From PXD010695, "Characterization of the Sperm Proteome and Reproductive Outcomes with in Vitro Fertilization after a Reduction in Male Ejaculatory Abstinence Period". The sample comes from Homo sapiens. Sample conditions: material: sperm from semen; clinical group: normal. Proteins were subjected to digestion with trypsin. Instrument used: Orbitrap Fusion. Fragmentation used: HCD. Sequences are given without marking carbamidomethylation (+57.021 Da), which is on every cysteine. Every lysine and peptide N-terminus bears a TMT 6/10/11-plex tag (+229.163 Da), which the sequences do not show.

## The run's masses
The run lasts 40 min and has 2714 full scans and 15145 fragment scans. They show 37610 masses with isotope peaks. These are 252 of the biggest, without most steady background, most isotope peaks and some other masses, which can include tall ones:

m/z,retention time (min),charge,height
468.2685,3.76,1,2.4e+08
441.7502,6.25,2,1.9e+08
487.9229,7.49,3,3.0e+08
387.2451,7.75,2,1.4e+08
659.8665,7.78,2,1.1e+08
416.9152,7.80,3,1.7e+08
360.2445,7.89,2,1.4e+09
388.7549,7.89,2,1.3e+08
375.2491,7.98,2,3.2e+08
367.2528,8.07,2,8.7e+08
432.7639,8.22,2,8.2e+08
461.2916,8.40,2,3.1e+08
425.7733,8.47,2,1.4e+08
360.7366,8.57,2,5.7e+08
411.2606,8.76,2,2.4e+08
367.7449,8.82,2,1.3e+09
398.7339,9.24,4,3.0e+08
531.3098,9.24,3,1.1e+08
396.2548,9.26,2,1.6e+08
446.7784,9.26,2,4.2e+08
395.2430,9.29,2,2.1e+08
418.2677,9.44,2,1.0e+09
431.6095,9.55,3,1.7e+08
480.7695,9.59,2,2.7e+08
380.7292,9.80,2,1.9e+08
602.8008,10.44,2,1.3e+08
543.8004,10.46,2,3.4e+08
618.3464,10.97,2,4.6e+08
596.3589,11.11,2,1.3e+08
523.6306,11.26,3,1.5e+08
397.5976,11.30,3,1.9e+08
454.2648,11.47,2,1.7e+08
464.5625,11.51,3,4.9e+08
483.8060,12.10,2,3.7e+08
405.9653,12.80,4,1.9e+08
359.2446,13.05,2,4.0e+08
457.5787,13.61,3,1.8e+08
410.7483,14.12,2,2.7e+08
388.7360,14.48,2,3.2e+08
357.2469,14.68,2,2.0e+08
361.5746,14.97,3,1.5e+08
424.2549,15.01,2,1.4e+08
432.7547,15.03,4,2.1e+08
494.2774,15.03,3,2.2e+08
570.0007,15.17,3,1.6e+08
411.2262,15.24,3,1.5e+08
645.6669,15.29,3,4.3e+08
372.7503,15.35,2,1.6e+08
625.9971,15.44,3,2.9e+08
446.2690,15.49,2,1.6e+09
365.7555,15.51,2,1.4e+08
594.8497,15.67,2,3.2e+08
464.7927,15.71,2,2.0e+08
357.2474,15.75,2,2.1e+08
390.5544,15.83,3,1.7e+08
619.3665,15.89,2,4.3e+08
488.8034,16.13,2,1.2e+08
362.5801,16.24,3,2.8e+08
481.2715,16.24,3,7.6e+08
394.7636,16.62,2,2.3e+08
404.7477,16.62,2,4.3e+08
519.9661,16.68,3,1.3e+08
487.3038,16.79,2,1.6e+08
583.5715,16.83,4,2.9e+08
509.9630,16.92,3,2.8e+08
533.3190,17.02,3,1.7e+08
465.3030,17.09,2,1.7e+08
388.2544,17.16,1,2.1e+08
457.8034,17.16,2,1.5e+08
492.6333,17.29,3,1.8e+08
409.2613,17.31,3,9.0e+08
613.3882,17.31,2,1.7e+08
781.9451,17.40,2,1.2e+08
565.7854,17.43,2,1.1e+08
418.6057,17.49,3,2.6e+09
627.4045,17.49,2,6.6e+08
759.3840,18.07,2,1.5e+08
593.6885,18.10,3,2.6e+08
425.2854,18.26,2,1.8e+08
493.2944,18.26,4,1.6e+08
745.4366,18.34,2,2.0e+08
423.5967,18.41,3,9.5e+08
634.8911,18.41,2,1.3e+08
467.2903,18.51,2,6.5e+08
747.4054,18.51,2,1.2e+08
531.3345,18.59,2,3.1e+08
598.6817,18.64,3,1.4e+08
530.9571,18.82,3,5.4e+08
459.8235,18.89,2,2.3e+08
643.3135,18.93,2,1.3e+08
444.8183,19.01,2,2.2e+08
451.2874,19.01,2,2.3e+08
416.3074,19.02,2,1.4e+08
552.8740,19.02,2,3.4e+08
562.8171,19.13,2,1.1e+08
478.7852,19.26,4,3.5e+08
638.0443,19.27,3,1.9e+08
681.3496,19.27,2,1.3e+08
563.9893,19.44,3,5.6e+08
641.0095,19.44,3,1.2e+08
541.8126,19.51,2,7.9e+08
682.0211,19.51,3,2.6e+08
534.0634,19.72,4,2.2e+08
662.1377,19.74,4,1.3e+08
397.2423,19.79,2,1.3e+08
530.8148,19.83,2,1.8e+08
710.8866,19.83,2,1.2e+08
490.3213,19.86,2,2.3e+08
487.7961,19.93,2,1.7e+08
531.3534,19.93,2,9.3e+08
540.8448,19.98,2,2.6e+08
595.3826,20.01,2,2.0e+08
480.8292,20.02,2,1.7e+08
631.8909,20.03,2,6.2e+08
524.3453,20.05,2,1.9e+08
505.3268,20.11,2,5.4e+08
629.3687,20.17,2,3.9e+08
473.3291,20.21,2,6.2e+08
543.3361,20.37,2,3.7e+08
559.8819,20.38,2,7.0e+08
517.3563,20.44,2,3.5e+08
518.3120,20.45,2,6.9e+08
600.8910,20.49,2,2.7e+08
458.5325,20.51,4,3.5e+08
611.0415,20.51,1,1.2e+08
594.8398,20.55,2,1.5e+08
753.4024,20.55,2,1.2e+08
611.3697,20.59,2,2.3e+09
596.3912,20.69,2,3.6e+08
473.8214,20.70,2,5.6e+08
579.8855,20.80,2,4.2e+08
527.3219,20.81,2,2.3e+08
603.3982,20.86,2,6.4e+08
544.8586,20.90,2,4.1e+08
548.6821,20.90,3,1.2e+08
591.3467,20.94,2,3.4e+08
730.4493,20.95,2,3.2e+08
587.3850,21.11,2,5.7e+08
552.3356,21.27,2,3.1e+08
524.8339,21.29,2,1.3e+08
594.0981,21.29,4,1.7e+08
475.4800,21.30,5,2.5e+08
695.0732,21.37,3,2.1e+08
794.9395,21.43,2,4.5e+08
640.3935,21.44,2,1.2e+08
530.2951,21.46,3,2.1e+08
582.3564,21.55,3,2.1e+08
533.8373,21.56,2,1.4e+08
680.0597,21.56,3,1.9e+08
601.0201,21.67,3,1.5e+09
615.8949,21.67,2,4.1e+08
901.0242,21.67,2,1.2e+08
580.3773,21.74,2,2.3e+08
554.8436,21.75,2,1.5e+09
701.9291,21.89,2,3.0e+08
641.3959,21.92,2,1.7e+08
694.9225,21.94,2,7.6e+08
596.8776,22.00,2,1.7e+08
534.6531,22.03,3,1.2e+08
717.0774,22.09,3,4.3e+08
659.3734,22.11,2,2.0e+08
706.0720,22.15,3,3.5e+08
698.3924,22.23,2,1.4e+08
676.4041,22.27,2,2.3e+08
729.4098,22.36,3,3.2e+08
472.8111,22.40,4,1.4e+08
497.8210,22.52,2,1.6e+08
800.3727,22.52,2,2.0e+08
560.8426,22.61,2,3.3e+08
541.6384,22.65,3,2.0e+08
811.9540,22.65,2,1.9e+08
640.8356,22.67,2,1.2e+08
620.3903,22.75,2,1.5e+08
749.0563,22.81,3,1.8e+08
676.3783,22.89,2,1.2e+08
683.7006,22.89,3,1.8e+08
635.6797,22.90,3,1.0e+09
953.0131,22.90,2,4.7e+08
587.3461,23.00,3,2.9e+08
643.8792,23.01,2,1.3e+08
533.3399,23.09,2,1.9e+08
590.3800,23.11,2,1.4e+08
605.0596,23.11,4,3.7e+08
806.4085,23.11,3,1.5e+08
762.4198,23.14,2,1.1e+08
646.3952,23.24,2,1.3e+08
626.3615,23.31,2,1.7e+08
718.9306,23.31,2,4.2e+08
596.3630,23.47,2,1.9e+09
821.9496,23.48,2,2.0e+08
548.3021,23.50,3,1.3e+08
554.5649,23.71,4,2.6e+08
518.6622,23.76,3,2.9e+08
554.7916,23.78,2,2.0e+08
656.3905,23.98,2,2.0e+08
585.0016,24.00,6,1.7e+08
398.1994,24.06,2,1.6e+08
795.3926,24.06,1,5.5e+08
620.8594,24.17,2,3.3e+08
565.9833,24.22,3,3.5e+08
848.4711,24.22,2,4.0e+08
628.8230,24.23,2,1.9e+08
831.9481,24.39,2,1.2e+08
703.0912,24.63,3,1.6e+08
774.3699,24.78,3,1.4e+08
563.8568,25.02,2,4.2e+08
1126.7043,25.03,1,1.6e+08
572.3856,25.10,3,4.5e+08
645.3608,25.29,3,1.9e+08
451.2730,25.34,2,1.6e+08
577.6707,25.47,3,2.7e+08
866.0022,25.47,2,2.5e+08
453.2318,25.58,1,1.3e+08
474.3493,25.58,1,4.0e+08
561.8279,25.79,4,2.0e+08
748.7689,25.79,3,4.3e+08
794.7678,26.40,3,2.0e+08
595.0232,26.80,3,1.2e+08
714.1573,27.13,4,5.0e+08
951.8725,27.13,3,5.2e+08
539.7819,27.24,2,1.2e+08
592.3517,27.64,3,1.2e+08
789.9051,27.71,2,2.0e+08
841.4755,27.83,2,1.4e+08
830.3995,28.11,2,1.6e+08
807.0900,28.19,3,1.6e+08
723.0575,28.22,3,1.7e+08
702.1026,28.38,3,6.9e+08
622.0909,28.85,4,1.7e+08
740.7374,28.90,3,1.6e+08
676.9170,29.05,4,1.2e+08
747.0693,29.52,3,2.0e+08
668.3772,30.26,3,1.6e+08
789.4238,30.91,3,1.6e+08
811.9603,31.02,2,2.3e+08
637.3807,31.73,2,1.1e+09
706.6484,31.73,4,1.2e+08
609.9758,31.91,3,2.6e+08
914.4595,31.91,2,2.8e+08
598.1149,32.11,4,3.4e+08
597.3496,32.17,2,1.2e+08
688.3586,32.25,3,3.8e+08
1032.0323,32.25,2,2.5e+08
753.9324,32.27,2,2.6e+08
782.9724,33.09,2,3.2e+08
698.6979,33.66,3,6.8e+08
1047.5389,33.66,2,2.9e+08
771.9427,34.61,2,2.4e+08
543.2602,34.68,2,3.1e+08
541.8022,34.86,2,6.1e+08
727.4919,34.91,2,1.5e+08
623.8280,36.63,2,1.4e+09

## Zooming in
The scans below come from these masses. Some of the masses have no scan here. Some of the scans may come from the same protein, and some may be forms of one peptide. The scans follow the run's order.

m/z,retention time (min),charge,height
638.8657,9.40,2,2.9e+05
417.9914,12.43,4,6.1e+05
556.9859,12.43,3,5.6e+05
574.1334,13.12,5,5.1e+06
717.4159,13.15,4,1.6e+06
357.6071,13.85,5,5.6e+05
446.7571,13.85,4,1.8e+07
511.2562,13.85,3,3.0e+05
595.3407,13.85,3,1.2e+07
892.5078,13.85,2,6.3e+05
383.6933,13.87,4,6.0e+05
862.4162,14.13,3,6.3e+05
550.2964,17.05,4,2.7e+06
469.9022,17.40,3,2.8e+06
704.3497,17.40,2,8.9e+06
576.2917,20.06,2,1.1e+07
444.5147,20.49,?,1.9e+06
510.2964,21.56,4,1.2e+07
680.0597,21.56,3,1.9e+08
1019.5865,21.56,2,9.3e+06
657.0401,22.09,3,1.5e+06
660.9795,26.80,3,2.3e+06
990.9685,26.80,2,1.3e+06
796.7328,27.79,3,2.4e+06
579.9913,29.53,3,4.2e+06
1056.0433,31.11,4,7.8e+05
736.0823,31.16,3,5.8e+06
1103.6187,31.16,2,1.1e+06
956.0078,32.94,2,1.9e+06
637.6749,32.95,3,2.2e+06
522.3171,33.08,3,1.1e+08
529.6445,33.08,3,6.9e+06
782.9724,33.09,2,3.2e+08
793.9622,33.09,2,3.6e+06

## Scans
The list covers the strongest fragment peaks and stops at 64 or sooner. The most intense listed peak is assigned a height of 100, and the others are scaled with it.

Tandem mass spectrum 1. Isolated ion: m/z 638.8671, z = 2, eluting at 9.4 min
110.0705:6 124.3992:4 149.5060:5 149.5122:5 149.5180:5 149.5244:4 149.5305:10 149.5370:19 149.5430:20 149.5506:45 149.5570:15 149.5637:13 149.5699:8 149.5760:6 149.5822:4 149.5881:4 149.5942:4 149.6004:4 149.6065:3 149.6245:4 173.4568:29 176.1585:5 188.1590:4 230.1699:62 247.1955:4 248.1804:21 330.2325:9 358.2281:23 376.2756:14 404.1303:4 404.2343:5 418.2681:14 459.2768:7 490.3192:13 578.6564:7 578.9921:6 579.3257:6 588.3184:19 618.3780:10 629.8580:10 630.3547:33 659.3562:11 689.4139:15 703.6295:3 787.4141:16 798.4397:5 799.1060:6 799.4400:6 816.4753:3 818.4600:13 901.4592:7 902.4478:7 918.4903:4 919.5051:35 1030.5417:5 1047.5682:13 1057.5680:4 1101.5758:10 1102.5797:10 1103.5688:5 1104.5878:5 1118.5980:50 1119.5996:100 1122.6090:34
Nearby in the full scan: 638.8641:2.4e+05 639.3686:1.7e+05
Sequences that fit:
- QTEAQNK	confident
Source protein: Voltage-gated chloride channel TMC4 (TMC4, Q7Z404)
Annotated peaks: 230.1699 whole tag; 919.5051 y6; 630.3547 precursor-NH3^2; 358.2281 b1; 588.3184 b3; 787.4141 b5; 689.4139 y4; 376.2756 y1; 490.3192 y2; 818.4600 y5; 659.3562 b4; 618.3780 y3; 629.8580 precursor-H2O^2; 330.2325 a1; 901.4592 b6; 459.2768 b2

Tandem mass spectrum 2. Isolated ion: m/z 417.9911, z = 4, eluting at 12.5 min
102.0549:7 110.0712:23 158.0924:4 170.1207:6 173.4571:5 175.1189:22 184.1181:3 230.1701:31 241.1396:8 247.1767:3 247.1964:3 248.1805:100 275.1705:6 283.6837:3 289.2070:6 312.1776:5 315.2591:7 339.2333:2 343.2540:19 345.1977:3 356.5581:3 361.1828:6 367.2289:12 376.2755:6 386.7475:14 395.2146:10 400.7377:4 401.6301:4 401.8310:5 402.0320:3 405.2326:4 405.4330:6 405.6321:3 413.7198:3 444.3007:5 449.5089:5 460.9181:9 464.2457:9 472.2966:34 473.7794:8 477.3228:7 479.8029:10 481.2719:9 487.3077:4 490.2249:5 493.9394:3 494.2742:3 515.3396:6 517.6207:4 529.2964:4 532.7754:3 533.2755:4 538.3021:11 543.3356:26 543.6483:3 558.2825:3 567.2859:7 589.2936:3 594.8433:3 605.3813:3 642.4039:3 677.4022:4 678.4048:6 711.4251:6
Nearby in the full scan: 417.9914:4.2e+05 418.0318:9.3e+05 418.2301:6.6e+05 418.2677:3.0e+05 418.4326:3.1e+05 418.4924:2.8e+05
Sequences that fit:
- HNLEKVEGER	confident
Source protein: Rho-associated protein kinase 1 (ROCK1, Q13464)
Annotated peaks: 230.1701 whole tag; 110.0712 immonium H; 175.1189 y1; 367.2289 b1; 538.3021 y7^2; 464.2457 b2-NH3; 481.2719 b2; 241.1396 b2^2; 473.7794 y6^2; 102.0549 immonium E; 361.1828 y3; 490.2249 y4; 529.2964 y7-H2O^2; 158.0924 y1-NH3; 589.2936 y5; 594.8433 y8^2; 184.1181 b1^2; 339.2333 a1

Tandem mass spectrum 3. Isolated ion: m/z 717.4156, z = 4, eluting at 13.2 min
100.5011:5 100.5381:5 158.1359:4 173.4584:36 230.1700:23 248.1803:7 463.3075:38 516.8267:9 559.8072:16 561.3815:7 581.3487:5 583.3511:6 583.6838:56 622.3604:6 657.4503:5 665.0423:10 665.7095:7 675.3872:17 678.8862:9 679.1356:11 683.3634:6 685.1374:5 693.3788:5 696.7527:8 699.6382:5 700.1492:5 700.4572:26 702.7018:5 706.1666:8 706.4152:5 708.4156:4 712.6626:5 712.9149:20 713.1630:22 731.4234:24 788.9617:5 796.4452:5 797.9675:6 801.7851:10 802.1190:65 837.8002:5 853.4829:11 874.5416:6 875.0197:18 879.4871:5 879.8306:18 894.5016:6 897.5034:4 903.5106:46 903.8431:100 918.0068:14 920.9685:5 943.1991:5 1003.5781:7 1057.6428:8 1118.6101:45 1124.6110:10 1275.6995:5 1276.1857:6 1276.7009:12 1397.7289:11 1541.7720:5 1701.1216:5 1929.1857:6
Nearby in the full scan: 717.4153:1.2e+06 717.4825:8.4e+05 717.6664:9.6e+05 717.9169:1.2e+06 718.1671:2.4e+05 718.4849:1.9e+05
Sequences that fit:
- AKSEEN[Deamidated]TKEEKPDSK	confident
Source protein: Hsc70-interacting protein (ST13, P50502) (or a close relative)
Annotated peaks: 802.1190 b13^3; 583.6838 y9^3; 1118.6101 b6; 463.3075 y2; 731.4234 b11^3; 230.1700 whole tag; 713.1630 precursor-NH3^4; 712.9149 precursor-H2O^4; 875.0197 y9^2; 675.3872 y4; 559.8072 b6^2; 918.0068 b10^2; 853.4829 b9^2; 665.0423 y11^3; 516.8267 y5^2; 1003.5781 b5; 874.5416 b4; 788.9617 b8^2; 581.3487 y6^2

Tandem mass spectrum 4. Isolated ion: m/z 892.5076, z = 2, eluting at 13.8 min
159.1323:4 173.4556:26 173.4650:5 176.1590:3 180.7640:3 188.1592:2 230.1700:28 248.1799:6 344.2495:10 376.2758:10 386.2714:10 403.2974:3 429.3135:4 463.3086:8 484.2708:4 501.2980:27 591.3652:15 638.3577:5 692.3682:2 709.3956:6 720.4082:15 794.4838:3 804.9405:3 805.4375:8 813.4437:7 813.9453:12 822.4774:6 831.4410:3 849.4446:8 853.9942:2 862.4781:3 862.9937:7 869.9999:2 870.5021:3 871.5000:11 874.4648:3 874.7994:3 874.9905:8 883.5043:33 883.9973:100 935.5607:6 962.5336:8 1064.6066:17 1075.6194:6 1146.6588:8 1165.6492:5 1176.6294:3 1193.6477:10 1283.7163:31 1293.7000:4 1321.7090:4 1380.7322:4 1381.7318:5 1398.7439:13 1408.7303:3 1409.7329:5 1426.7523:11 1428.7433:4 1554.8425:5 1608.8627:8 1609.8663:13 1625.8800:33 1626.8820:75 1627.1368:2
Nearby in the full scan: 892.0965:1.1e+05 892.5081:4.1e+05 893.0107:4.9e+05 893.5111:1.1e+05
Sequences that fit:
- RDHALLEEQSK	confident
Source protein: Alpha-actinin-4 (ACTN4, O43707)
Annotated peaks: 883.9973 precursor-NH3^2; 883.5043 precursor-H2O^2; 1283.7163 y9; 230.1700 whole tag; 501.2980 b2; 1064.6066 b7; 591.3652 y3; 720.4082 y4; 1398.7439 y10; 386.2714 b1; 1193.6477 b8; 376.2758 y1; 463.3086 y2; 962.5336 y6; 849.4446 y5; 1146.6588 y8; 1075.6194 y7; 822.4774 b5; 935.5607 b6; 709.3956 b4; 1165.6492 a8; 638.3577 b3; 1381.7318 y10-H2O M+1; 484.2708 b2-NH3; 1380.7322 y10-H2O; 1321.7090 b9; 1408.7303 b10; 1176.6294 b8-NH3; 831.4410 y5-H2O; 794.4838 a5; 692.3682 b4-NH3

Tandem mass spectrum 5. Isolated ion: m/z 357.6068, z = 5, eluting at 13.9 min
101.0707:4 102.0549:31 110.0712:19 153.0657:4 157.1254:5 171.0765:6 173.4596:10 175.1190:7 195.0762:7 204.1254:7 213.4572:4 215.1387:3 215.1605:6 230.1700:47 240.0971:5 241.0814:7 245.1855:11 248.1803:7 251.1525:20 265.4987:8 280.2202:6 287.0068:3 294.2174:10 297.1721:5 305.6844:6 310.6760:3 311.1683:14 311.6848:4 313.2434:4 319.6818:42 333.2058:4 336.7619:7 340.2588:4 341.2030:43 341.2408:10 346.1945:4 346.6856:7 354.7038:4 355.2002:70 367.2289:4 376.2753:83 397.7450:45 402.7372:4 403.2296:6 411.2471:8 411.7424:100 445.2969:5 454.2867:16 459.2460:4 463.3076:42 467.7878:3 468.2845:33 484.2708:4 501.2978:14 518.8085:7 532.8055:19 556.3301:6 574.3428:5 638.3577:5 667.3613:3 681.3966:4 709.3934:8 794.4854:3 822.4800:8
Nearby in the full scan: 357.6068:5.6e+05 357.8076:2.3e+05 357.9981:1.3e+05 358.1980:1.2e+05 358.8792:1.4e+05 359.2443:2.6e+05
Same neutral mass as scan 4, at another charge and at about the same time. Shared peaks include scan 4's b2, b3, b4, b5, y1 and y2.
Sequences that fit:
- RDHALLEEQSK	confident
Source protein: Alpha-actinin-4 (ACTN4, O43707)
Annotated peaks: 411.7424 b5^2; 376.2753 y1; 355.2002 b4^2; 230.1700 whole tag; 463.3076 y2; 319.6818 b3^2; 468.2845 b6^2; 102.0549 immonium E; 251.1525 b2^2; 532.8055 b7^2; 110.0712 immonium H; 311.1683 b3-NH3^2; 501.2978 b2; 709.3934 b4; 822.4800 b5; 346.6856 b4-NH3^2; 403.2296 b5-NH3^2; 445.2969 y2-H2O; 574.3428 y3-NH3; 638.3577 b3; 484.2708 b2-NH3; 402.7372 b5-H2O^2; 213.4572 b3^3; 346.1945 b4-H2O^2; 681.3966 a4; 101.0707 immonium Q; 794.4854 a5; 310.6760 b3-H2O^2

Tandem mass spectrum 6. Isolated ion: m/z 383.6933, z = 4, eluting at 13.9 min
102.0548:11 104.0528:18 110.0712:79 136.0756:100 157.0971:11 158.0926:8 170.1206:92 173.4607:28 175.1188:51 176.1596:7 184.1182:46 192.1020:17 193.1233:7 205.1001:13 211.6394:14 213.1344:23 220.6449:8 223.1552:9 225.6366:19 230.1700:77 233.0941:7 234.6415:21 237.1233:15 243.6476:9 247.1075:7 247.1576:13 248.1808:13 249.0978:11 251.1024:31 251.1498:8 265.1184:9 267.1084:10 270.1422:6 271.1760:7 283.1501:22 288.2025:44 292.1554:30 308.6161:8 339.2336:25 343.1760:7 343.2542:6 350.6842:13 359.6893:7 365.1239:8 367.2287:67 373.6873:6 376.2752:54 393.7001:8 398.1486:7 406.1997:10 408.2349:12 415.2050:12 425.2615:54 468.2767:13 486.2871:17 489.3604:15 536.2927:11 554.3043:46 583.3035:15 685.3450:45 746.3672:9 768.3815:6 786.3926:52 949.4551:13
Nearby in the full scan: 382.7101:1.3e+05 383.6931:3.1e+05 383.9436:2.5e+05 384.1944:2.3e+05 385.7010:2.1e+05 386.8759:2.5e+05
Sequences that fit:
- HTN[Deamidated]YTMEHIR	confident
Source protein: Alpha-actinin-4 (ACTN4, O43707) (or a close relative)
Annotated peaks: 136.0756 immonium Y; 110.0712 immonium H; 230.1700 whole tag; 367.2287 b1; 425.2615 y3; 786.3926 y6; 175.1188 y1; 184.1182 b1^2; 554.3043 y4; 685.3450 y5; 288.2025 y2; 292.1554 b3^2; 339.2336 a1; 213.1344 y3^2; 283.1501 b3-H2O^2; 234.6415 b2^2; 225.6366 b2-H2O^2; 104.0528 immonium M; 583.3035 b3; 237.1233 internal-YT-CO; 949.4551 y7; 205.1001 internal-TM-CO; 468.2767 b2; 415.2050 b5-H2O^2; 408.2349 y3-NH3; 102.0548 immonium E; 536.2927 y4-H2O; 249.0978 internal-EH-H2O; 267.1084 internal-EH; 746.3672 b4; 223.1552 internal-HI-CO; 265.1184 internal-YT; 251.1498 internal-HI; 158.0926 y1-NH3; 393.7001 y6^2; 247.1075 internal-YT-H2O; 233.0941 internal-TM; 398.1486 internal-MEH; 343.1760 y5^2; 271.1760 y2-NH3; 373.6873 b4^2; 768.3815 y6-H2O

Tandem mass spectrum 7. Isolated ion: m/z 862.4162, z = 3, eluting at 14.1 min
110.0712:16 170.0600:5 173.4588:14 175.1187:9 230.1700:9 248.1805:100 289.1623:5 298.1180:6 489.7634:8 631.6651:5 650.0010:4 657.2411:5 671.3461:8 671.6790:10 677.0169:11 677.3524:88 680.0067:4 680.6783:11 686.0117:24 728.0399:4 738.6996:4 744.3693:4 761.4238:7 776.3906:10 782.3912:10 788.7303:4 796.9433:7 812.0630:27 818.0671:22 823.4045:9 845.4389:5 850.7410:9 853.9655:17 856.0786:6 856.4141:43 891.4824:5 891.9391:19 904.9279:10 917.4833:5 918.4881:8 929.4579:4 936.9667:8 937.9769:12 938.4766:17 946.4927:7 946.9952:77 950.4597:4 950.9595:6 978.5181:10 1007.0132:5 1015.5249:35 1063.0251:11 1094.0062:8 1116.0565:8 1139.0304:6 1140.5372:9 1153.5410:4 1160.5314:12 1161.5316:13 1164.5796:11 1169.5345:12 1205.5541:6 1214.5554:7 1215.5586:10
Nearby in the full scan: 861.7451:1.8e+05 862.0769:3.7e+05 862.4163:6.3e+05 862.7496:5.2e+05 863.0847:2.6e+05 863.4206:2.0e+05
Sequences that fit: no peptide assigned

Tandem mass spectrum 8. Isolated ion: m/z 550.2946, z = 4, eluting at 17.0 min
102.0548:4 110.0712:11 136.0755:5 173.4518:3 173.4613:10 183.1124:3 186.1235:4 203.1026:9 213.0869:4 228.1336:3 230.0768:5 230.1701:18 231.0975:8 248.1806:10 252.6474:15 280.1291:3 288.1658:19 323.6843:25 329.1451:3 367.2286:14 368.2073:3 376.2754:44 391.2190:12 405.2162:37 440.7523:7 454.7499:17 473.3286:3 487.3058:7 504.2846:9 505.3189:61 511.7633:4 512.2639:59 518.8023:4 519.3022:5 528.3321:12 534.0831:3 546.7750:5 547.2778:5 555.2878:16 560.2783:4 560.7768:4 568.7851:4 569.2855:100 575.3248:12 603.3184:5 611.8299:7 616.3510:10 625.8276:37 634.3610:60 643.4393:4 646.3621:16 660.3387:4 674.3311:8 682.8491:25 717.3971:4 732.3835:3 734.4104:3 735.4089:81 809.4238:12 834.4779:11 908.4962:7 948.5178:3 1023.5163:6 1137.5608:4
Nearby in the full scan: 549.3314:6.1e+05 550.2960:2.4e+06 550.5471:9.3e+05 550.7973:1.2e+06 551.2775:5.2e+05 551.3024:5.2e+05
Sequences that fit: no confident match

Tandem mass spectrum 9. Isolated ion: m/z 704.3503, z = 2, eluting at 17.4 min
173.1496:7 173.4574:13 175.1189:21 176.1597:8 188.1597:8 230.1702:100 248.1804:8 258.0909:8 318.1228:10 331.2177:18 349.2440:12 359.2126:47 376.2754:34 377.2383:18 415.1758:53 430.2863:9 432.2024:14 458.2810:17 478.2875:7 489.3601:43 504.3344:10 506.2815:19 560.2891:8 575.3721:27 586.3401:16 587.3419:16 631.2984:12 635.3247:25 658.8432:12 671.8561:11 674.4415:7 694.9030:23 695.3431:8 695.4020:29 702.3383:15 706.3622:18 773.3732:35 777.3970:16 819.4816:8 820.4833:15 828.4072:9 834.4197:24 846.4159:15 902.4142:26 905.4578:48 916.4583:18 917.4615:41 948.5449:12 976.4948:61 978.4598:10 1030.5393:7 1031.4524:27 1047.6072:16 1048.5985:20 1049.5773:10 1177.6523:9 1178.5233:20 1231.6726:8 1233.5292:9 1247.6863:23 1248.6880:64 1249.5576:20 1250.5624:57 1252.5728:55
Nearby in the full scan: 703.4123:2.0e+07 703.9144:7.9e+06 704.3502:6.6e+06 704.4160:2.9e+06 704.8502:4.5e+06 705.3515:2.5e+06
Sequences that fit:
- FEEAAGAAPCR	confident
Source protein: Transducin beta-like protein 2 (TBL2, Q9Y4P3)
Annotated peaks: 230.1702 whole tag; 976.4948 b8; 415.1758 y3-NH3; 905.4578 b7; 773.3732 y8; 1031.4524 y10; 902.4142 y9; 635.3247 b3; 834.4197 b6; 175.1189 y1; 506.2815 b2; 706.3622 b4; 377.2383 b1; 777.3970 b5; 702.3383 y7; 432.2024 y3; 631.2984 y6; 349.2440 a1; 318.1228 y2-NH3; 695.3431 precursor-H2O^2; 478.2875 a2

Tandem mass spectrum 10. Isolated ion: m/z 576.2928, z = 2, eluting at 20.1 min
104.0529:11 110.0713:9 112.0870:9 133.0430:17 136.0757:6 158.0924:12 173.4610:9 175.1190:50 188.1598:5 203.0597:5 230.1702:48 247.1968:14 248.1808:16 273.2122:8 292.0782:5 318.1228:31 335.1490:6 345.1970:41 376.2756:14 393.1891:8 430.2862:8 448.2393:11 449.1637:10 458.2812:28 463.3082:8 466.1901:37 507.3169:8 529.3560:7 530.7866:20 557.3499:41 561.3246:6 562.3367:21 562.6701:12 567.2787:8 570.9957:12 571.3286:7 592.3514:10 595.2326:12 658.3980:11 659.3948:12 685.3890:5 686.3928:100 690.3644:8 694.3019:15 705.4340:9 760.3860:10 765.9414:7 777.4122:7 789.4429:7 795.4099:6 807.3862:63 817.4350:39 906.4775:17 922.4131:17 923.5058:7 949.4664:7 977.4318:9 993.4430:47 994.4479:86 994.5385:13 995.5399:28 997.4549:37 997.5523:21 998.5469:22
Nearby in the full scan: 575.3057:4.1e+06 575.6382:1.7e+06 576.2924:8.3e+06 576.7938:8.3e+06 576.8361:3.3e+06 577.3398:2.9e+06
Sequences that fit:
- DLVEMCR	confident
Source protein: Vacuolar protein sorting-associated protein 35 (VPS35, Q96QK1)
Annotated peaks: 686.3928 b4; 807.3862 y6; 175.1190 y1; 230.1702 whole tag; 345.1970 b1; 557.3499 b3; 817.4350 b5; 466.1901 y3; 318.1228 y2-NH3; 458.2812 b2; 133.0430 immonium C(cam); 694.3019 y5; 595.2326 y4; 158.0924 y1-NH3; 104.0529 immonium M; 658.3980 a4; 449.1637 y3-NH3; 112.0870 immonium R-NH3; 430.2862 a2; 789.4429 a5; 529.3560 a3; 335.1490 y2; 292.0782 internal-MC

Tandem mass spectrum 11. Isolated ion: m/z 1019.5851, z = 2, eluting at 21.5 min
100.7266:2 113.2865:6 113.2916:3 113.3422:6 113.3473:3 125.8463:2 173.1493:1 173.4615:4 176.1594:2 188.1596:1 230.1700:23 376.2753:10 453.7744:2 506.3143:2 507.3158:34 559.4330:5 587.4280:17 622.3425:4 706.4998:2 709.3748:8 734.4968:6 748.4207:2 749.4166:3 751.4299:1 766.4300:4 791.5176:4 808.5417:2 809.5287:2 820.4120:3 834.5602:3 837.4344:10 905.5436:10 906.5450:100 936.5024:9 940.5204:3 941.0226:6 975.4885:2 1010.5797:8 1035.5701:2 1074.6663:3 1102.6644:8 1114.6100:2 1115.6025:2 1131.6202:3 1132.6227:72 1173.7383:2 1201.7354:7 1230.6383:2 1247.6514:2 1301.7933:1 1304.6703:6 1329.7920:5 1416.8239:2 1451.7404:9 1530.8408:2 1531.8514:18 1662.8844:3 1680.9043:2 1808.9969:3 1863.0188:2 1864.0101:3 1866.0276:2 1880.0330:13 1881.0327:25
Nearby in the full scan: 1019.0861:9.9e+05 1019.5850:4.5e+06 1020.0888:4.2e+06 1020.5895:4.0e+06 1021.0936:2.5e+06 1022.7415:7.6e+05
Sequences that fit:
- KFGDPVVQSDMK	confident
Source protein: Heat shock 70 kDa protein 1A (HSPA1A, P0DMV8)
Annotated peaks: 906.5450 b4; 1132.6227 y8; 507.3158 y2; 230.1700 whole tag; 1531.8514 b10; 587.4280 b1; 376.2753 y1; 837.4344 y5; 936.5024 y6; 1451.7404 y11; 1102.6644 b6; 709.3748 y4; 1010.5797 precursor-H2O^2; 1201.7354 b7; 734.4968 b2; 1304.6703 y10; 1329.7920 b8; 559.4330 a1; 622.3425 y3; 791.5176 b3; 766.4300 b10^2; 1074.6663 a6; 1662.8844 b11; 820.4120 y5-NH3; 1115.6025 y8-NH3; 1114.6100 y8-H2O; 706.4998 a2; 1416.8239 b9; 1173.7383 a7; 1035.5701 y7; 1247.6514 y9; 1301.7933 a8

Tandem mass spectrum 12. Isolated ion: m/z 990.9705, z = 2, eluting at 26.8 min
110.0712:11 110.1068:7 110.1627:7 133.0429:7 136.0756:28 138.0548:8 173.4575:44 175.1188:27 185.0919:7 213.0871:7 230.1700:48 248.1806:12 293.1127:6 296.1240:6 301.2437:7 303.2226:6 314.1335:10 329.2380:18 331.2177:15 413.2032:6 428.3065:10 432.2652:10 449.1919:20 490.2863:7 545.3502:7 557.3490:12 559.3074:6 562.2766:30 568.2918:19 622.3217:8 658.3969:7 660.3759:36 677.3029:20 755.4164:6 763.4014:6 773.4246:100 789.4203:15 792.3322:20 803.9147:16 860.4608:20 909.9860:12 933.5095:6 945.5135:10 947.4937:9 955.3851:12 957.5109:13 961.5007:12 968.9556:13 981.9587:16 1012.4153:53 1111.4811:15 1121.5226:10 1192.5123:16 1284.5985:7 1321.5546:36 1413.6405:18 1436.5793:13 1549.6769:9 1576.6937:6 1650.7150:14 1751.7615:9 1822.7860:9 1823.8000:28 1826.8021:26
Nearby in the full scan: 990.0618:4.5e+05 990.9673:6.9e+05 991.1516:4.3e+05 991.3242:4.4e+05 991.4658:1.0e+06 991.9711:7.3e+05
Sequences that fit:
- TTLDEATCYEYMVR	confident
Source protein: N-acetyllactosaminide beta-1,6-N-acetylglucosaminyl-transferase (GCNT2, Q8N0V5)
Annotated peaks: 230.1700 whole tag; 1321.5546 y10; 660.3759 b4; 136.0756 immonium Y; 175.1188 y1; 860.4608 b6; 568.2918 y4; 1413.6405 b10; 981.9587 precursor-H2O^2; 1192.5123 y9; 789.4203 b5; 331.2177 b1; 1650.7150 y13; 1436.5793 y11; 961.5007 b7; 432.2652 b2; 1549.6769 y12; 1284.5985 b9; 545.3502 b3; 133.0429 immonium C(cam); 303.2226 a1; 933.5095 a7; 1576.6937 b11

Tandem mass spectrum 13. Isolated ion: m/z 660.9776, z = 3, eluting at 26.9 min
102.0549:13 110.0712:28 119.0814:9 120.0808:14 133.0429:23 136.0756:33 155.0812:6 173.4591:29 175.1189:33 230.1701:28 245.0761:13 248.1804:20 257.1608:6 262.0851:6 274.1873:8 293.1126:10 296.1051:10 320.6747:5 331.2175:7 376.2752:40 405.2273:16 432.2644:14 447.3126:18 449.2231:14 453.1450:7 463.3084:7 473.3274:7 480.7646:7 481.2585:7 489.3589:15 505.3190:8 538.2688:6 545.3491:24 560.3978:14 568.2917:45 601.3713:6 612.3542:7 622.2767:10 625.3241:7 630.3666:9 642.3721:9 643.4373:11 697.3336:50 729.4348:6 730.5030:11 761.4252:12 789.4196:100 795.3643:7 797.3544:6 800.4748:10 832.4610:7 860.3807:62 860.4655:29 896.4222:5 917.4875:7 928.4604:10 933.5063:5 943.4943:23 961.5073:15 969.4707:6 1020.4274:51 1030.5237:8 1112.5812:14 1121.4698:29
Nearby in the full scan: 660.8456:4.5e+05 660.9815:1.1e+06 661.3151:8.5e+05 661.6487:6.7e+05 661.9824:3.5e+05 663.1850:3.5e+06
Same neutral mass as scan 12, at another charge and at about the same time. Shared peaks include scan 12's b1, b2, b3, b5, b7, y1 and y4.
Sequences that fit:
- TTLDEATCYEYMVR	confident
Source protein: N-acetyllactosaminide beta-1,6-N-acetylglucosaminyl-transferase (GCNT2, Q8N0V5)
Annotated peaks: 789.4196 b5; 1020.4274 y7; 697.3336 y5; 568.2917 y4; 175.1189 y1; 136.0756 immonium Y; 1121.4698 y8; 230.1701 whole tag; 545.3491 b3; 133.0429 immonium C(cam); 943.4943 b7-H2O; 405.2273 y3; 961.5073 b7; 432.2644 b2; 102.0549 immonium E; 245.0761 internal-DE; 761.4252 a5; 293.1126 internal-YE; 642.3721 b4-H2O; 274.1873 y2; 331.2175 b1; 453.1450 internal-CYE; 257.1608 y2-NH3; 262.0851 internal-TC; 933.5063 a7
Probable co-eluting peptide: GPEDTAQLAHAVLAK, 3+, precursor 660.38. Ions: 376.2752 y1; 447.3126 y2; 560.3978 y3; 730.5030 y5; 928.4604 b7; 1112.5812 b9

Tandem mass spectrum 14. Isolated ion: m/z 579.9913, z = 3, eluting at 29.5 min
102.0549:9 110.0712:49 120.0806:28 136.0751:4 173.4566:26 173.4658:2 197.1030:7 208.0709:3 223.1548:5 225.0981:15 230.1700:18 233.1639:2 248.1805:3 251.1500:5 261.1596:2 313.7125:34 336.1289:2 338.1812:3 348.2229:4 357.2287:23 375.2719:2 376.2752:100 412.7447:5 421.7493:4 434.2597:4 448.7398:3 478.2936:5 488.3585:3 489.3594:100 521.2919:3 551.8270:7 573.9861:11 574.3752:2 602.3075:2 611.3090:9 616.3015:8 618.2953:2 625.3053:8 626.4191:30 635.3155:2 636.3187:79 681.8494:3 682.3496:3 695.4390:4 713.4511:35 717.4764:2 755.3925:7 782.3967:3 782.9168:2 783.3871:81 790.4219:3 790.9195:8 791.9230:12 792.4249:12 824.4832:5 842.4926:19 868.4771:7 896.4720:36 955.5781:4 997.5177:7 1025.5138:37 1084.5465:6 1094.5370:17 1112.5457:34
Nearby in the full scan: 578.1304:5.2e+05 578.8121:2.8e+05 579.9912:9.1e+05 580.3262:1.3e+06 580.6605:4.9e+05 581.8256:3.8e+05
Sequences that fit:
- GFSDFLESHIK	confident
Source protein: Protein disulfide-isomerase-like protein of the testis (PDILT, Q8N807)
Annotated peaks: 489.3594 y2; 376.2752 y1; 783.3871 b5; 636.3187 b4; 110.0712 immonium H; 1025.5138 b7; 896.4720 b6; 713.4511 y4; 313.7125 y3^2; 1112.5457 b8; 626.4191 y3; 120.0806 immonium F; 357.2287 y4^2; 842.4926 y5; 230.1700 whole tag; 1094.5370 b8-H2O; 225.0981 internal-SH; 573.9861 precursor-H2O^3; 102.0549 immonium E; 625.3053 b9^2; 616.3015 b9-H2O^2; 197.1030 internal-SH-CO; 755.3925 a5; 868.4771 a6; 551.8270 y7^2; 997.5177 a7; 1084.5465 a8; 412.7447 y5-H2O^2; 824.4832 y5-H2O; 223.1548 internal-HI-CO; 251.1500 internal-HI; 478.2936 y6^2; 695.4390 y4-H2O; 421.7493 y5^2; 348.2229 y4-H2O^2; 955.5781 y6; 434.2597 b2; 521.2919 b3; 338.1812 internal-SHI; 682.3496 b10^2 M+1; 681.8494 b10^2; 233.1639 internal-FL-CO; 261.1596 internal-FL

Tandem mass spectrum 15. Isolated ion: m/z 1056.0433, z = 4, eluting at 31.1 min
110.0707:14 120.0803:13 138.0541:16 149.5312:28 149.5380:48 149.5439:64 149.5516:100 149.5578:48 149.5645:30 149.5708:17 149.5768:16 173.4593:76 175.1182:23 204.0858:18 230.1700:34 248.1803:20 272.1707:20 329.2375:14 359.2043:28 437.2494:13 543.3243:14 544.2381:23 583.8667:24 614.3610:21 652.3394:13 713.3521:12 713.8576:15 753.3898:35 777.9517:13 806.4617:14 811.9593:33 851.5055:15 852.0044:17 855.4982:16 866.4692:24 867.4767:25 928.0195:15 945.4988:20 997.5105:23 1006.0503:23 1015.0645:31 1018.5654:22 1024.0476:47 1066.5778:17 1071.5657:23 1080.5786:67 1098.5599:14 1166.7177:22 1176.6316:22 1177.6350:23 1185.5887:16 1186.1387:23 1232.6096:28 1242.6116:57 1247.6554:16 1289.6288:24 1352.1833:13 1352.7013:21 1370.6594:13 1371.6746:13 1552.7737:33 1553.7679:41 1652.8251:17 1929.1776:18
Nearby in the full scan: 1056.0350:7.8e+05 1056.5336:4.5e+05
Sequences that fit: unassigned

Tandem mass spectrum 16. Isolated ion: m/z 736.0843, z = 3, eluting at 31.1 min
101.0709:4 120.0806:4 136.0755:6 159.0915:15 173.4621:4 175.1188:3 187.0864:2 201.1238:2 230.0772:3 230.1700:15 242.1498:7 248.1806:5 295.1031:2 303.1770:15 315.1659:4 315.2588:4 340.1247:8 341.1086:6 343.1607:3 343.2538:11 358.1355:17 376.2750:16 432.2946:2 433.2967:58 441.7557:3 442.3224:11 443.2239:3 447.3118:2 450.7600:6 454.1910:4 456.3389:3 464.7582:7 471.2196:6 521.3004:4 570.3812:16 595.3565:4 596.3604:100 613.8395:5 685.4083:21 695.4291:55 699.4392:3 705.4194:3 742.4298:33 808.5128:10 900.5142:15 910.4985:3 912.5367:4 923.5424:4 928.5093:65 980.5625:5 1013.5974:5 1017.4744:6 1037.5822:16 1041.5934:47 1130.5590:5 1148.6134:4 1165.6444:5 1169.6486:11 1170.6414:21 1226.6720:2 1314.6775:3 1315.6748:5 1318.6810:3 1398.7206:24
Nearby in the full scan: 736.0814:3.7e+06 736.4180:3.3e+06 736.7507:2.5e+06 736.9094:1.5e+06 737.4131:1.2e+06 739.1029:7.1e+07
Sequences that fit:
- IVQN[Deamidated]GWIQGGDIVYGK	confident
Source protein: Probable inactive peptidyl-prolyl cis-trans isomerase-like 6 (PPIL6, Q8IXY8)
Annotated peaks: 596.3604 y3; 928.5093 b6; 433.2967 y2; 695.4291 y4; 1041.5934 b7; 742.4298 b5; 1398.7206 b11; 685.4083 b4; 358.1355 internal-QGGD; 570.3812 b3; 376.2750 y1; 1037.5822 y8; 159.0915 immonium W; 230.1700 whole tag; 900.5142 a6; 442.3224 b2; 1169.6486 b8; 343.2538 b1; 808.5128 y5; 242.1498 internal-IQ; 136.0755 immonium Y; 1165.6444 y9; 1013.5974 a7; 980.5625 y7; 101.0709 immonium Q; 923.5424 y6; 1148.6134 y9-NH3; 315.2588 a1; 910.4985 b6-H2O; 343.1607 internal-VQN[Deamidated]; 230.0772 internal-GGD; 1226.6720 b9

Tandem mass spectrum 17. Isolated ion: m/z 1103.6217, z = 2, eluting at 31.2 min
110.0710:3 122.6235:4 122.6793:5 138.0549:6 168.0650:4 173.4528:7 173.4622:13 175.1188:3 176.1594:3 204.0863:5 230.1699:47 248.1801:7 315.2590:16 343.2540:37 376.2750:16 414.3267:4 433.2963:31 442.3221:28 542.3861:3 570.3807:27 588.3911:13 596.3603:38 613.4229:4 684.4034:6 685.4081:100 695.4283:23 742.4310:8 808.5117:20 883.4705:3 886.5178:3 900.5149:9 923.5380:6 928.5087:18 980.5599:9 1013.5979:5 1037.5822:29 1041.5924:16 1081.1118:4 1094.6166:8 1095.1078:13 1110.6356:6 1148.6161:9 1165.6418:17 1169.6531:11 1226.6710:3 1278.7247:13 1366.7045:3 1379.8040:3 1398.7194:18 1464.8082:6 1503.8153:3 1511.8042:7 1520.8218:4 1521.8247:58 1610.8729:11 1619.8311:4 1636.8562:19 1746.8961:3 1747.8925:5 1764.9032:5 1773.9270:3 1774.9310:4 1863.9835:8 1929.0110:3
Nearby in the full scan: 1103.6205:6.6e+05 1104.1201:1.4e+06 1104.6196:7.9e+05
Same neutral mass as scan 16, at another charge and at about the same time. Recurring here: that scan's y2, y3, y4, y5, y6, y7, y8 and y9.
Sequences that fit:
- IVQN[Deamidated]GWIQGGDIVYGK	confident
Source protein: Probable inactive peptidyl-prolyl cis-trans isomerase-like 6 (PPIL6, Q8IXY8)
Annotated peaks: 685.4081 b4; 1521.8247 y12; 230.1699 whole tag; 596.3603 y3; 343.2540 b1; 433.2963 y2; 1037.5822 y8; 442.3221 b2; 570.3807 b3; 695.4283 y4; 808.5117 y5; 1636.8562 y13; 928.5087 b6; 1398.7194 b11; 1165.6418 y9; 1041.5924 b7; 376.2750 y1; 315.2590 a1; 1095.1078 precursor-NH3^2; 1278.7247 y10; 1610.8729 b13; 1169.6531 b8; 900.5149 a6; 1148.6161 y9-NH3; 980.5599 y7; 1863.9835 y15; 742.4310 b5; 1094.6166 precursor-H2O^2; 1511.8042 b12; 1464.8082 y11; 923.5380 y6; 1764.9032 y14; 1013.5979 a7; 1747.8925 y14-NH3; 414.3267 a2; 1619.8311 y13-NH3; 1774.9310 b14 M+1; 542.3861 a3; 1226.6710 b9; 1773.9270 b14; 1503.8153 y12-H2O; 1746.8961 y14-H2O

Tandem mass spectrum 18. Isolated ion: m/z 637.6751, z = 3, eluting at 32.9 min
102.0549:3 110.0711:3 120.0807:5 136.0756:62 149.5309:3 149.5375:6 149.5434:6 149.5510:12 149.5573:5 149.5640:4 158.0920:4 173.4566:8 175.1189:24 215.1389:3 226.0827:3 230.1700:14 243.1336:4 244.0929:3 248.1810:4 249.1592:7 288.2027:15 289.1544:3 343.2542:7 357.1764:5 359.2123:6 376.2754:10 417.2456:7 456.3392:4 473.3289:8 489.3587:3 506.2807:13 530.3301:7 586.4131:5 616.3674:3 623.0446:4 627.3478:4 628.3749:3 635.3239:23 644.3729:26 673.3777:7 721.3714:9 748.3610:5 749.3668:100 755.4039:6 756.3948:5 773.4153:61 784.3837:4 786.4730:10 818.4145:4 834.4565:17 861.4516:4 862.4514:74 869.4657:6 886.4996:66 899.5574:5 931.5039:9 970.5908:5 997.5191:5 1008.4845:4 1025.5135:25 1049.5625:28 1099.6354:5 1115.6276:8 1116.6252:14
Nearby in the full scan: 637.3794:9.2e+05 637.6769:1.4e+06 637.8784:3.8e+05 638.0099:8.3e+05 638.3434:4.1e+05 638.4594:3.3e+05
Sequences that fit:
- EFENLYIENLELR	confident
Source protein: WD repeat-containing protein 37 (WDR37, Q9Y2I8)
Annotated peaks: 749.3668 b4; 862.4514 b5; 886.4996 y7; 136.0756 immonium Y; 773.4153 y6; 1049.5625 y8; 644.3729 y5; 1025.5135 b6; 175.1189 y1; 635.3239 b3; 834.4565 a5; 288.2027 y2; 230.1700 whole tag; 506.2807 b2; 721.3714 a4; 417.2456 y3; 530.3301 y4; 359.2123 b1; 755.4039 y6-H2O; 869.4657 y7-NH3; 756.3948 y6-NH3; 357.1764 internal-ENL; 997.5191 a6; 120.0807 immonium F; 243.1336 internal-IE; 627.3478 y5-NH3; 158.0920 y1-NH3; 1008.4845 b6-NH3; 102.0549 immonium E; 226.0827 internal-EN-H2O; 244.0929 internal-EN; 215.1389 internal-IE-CO
Probable co-eluting peptide: LLCGLLAER, 2+, precursor 637.38. Ions: 456.3392 b2; 616.3674 b3; 786.4730 b5; 818.4145 y7; 899.5574 b6; 931.5039 y8; 970.5908 b7; 1099.6354 b8

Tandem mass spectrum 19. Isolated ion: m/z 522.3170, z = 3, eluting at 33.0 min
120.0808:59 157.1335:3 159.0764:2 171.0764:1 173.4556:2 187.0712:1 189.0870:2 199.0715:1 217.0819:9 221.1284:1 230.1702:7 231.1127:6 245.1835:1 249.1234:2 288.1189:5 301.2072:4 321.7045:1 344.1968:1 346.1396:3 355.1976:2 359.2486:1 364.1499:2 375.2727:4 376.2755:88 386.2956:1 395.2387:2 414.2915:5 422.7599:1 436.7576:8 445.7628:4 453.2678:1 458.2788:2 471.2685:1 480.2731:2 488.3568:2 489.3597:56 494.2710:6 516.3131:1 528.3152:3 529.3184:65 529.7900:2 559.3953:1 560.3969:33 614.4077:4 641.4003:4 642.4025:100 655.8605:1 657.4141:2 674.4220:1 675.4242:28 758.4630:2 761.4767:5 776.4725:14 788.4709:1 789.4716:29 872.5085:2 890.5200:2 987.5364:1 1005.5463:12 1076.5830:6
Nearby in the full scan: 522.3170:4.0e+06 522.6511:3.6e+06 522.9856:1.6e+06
Sequences that fit:
- AIDLFTDAIK	confident
Source protein: Hsc70-interacting protein (ST13, P50502) (or a close relative)
Annotated peaks: 642.4025 b4; 376.2755 y1; 529.3184 b3; 120.0808 immonium F; 489.3597 y2; 560.3969 y3; 789.4716 b5; 675.4242 y4; 776.4725 y5; 1005.5463 b7; 217.0819 internal-TD; 230.1702 whole tag; 231.1127 internal-FT-H2O; 1076.5830 b8; 761.4767 a5; 288.1189 internal-TDA; 414.2915 b2; 614.4077 a4; 301.2072 b1; 346.1396 internal-FTD-H2O; 189.0870 internal-TD-CO; 872.5085 b6-H2O; 758.4630 y5-H2O; 890.5200 b6; 159.0764 internal-DA-CO; 249.1234 internal-FT; 657.4141 y4-H2O; 364.1499 internal-FTD; 187.0712 internal-DA; 359.2486 y1-NH3; 516.3131 precursor-H2O^3; 245.1835 y2^2; 199.0715 internal-TD-H2O; 221.1284 internal-FT-CO; 453.2678 y6-H2O^2; 386.2956 a2; 987.5364 b7-H2O

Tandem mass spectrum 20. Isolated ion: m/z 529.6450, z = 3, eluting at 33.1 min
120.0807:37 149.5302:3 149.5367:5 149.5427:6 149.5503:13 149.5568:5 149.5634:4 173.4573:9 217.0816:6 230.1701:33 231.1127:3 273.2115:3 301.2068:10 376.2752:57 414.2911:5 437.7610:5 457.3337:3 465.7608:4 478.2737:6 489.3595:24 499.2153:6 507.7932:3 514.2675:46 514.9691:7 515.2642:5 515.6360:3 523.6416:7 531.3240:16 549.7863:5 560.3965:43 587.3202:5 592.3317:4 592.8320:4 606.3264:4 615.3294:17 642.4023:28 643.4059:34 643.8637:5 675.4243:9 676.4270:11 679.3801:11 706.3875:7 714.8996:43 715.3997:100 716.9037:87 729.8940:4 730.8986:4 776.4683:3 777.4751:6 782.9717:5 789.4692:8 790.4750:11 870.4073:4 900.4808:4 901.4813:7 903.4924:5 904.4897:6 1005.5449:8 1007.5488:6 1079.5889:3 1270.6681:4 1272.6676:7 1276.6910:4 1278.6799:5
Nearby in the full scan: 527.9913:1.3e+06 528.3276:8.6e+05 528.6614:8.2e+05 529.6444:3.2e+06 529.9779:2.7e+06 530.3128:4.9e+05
Against scan 19, this peptide measures about 21.98 Da heavier. Recurring here: that scan's b1, b2, b4, b5, y1, y2 and y3.
Sequences that fit:
- AIDLFTDAIK, carrying a sodium ion in place of a proton (+21.982 Da) at an undetermined site	probable
Source protein: Hsc70-interacting protein (ST13, P50502) (or a close relative)
Annotated peaks: 376.2752 y1; 560.3965 y3; 120.0807 immonium F; 230.1701 whole tag; 642.4023 b4; 489.3595 y2; 301.2068 b1; 789.4692 b5; 523.6416 precursor-H2O^3; 499.2153 internal-LFTD[Cation:Na]; 643.8637 y9^2; 414.2911 b2; 587.3202 y8^2; 273.2115 a1

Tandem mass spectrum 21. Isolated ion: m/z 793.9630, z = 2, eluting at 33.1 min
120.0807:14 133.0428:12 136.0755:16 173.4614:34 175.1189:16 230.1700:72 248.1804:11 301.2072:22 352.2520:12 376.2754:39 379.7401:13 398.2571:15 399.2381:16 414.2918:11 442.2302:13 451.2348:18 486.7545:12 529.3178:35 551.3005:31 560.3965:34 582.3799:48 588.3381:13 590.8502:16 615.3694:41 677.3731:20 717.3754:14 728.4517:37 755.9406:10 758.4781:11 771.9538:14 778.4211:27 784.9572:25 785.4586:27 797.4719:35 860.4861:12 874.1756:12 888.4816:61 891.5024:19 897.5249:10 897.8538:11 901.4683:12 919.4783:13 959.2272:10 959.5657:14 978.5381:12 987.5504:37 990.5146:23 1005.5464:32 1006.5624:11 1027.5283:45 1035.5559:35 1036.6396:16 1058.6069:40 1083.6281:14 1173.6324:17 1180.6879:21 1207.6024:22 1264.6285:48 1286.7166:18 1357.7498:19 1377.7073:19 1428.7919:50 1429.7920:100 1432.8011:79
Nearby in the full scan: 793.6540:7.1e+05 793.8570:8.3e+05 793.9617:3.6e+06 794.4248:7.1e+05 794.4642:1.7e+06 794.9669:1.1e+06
The same neutral mass as scan 20, in a different charge state and at about the same time. Shared peaks include scan 20's b1, b2, y1 and y3.
Sequences that fit:
- AIDLFTDAIK with a sodium ion in place of a proton (+21.982 Da); the site is not settled	probable
Source protein: Hsc70-interacting protein (ST13, P50502) (or a close relative)
Annotated peaks: 230.1700 whole tag; 1027.5283 b7; 1058.6069 y7; 376.2754 y1; 529.3178 b3; 560.3965 y3; 785.4586 precursor-H2O^2 M+1; 784.9572 precursor-H2O^2; 301.2072 b1; 1286.7166 y9; 1173.6324 y8; 120.0807 immonium F; 414.2918 b2

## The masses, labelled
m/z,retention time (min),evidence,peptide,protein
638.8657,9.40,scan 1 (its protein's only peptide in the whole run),QTEAQNK,TMC4 (rests on one peptide)
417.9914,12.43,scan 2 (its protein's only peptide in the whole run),HNLEKVEGER,ROCK1 (rests on one peptide)
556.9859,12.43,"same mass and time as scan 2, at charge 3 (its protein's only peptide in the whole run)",HNLEKVEGER,ROCK1 (rests on one peptide)
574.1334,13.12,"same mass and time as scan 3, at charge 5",AKSEEN[Deamidated]TKEEKPDSK,ST13 (or a close relative)
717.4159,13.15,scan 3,AKSEEN[Deamidated]TKEEKPDSK,ST13 (or a close relative)
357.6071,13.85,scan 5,RDHALLEEQSK,ACTN4
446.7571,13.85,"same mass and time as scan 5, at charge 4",RDHALLEEQSK,ACTN4
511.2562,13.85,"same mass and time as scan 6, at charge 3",HTN[Deamidated]YTMEHIR,ACTN4 (or a close relative)
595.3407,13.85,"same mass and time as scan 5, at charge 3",RDHALLEEQSK,ACTN4
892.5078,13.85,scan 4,RDHALLEEQSK,ACTN4
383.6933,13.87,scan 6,HTN[Deamidated]YTMEHIR,ACTN4 (or a close relative)
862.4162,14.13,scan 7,unknown,-
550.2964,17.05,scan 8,unknown,-
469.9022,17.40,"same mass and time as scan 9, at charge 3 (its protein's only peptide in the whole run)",FEEAAGAAPCR,TBL2 (rests on one peptide)
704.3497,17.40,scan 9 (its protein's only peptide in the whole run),FEEAAGAAPCR,TBL2 (rests on one peptide)
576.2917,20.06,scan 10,DLVEMCR,VPS35
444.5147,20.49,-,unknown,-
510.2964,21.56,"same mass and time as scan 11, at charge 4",KFGDPVVQSDMK,HSPA1A
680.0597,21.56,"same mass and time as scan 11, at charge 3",KFGDPVVQSDMK,HSPA1A
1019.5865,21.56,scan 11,KFGDPVVQSDMK,HSPA1A
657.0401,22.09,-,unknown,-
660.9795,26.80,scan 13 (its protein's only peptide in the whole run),TTLDEATCYEYMVR,GCNT2 (rests on one peptide)
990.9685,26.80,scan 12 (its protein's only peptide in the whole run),TTLDEATCYEYMVR,GCNT2 (rests on one peptide)
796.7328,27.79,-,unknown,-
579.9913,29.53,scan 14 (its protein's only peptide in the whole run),GFSDFLESHIK,PDILT (rests on one peptide)
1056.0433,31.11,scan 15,unknown,-
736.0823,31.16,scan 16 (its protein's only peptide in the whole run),IVQN[Deamidated]GWIQGGDIVYGK,PPIL6 (rests on one peptide)
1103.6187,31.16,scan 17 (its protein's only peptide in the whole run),IVQN[Deamidated]GWIQGGDIVYGK,PPIL6 (rests on one peptide)
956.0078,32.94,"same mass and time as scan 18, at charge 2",EFENLYIENLELR,WDR37
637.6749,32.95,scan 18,EFENLYIENLELR,WDR37
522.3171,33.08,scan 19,AIDLFTDAIK,ST13 (or a close relative)
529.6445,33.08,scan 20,"AIDLFTDAIK and a sodium ion in place of a proton (+21.982 Da), position not fixed by the fragments",ST13 (or a close relative)
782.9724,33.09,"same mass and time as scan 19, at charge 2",AIDLFTDAIK,ST13 (or a close relative)
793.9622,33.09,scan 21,"AIDLFTDAIK plus a sodium ion in place of a proton (+21.982 Da), site not determined",ST13 (or a close relative)

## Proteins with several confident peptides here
- Scans 3, 19, 20 and 21: 2 peptides of Hsc70-interacting protein (ST13, P50502). These scans cover residues 49-63 and 133-142 of its 369 residues. Each could also come from a close relative.
- Scans 4, 5 and 6: 2 peptides of Alpha-actinin-4 (ACTN4, O43707). These scans cover residues 633-643 and 724-733 of its 911 residues. 1 of the peptides could also come from a close relative.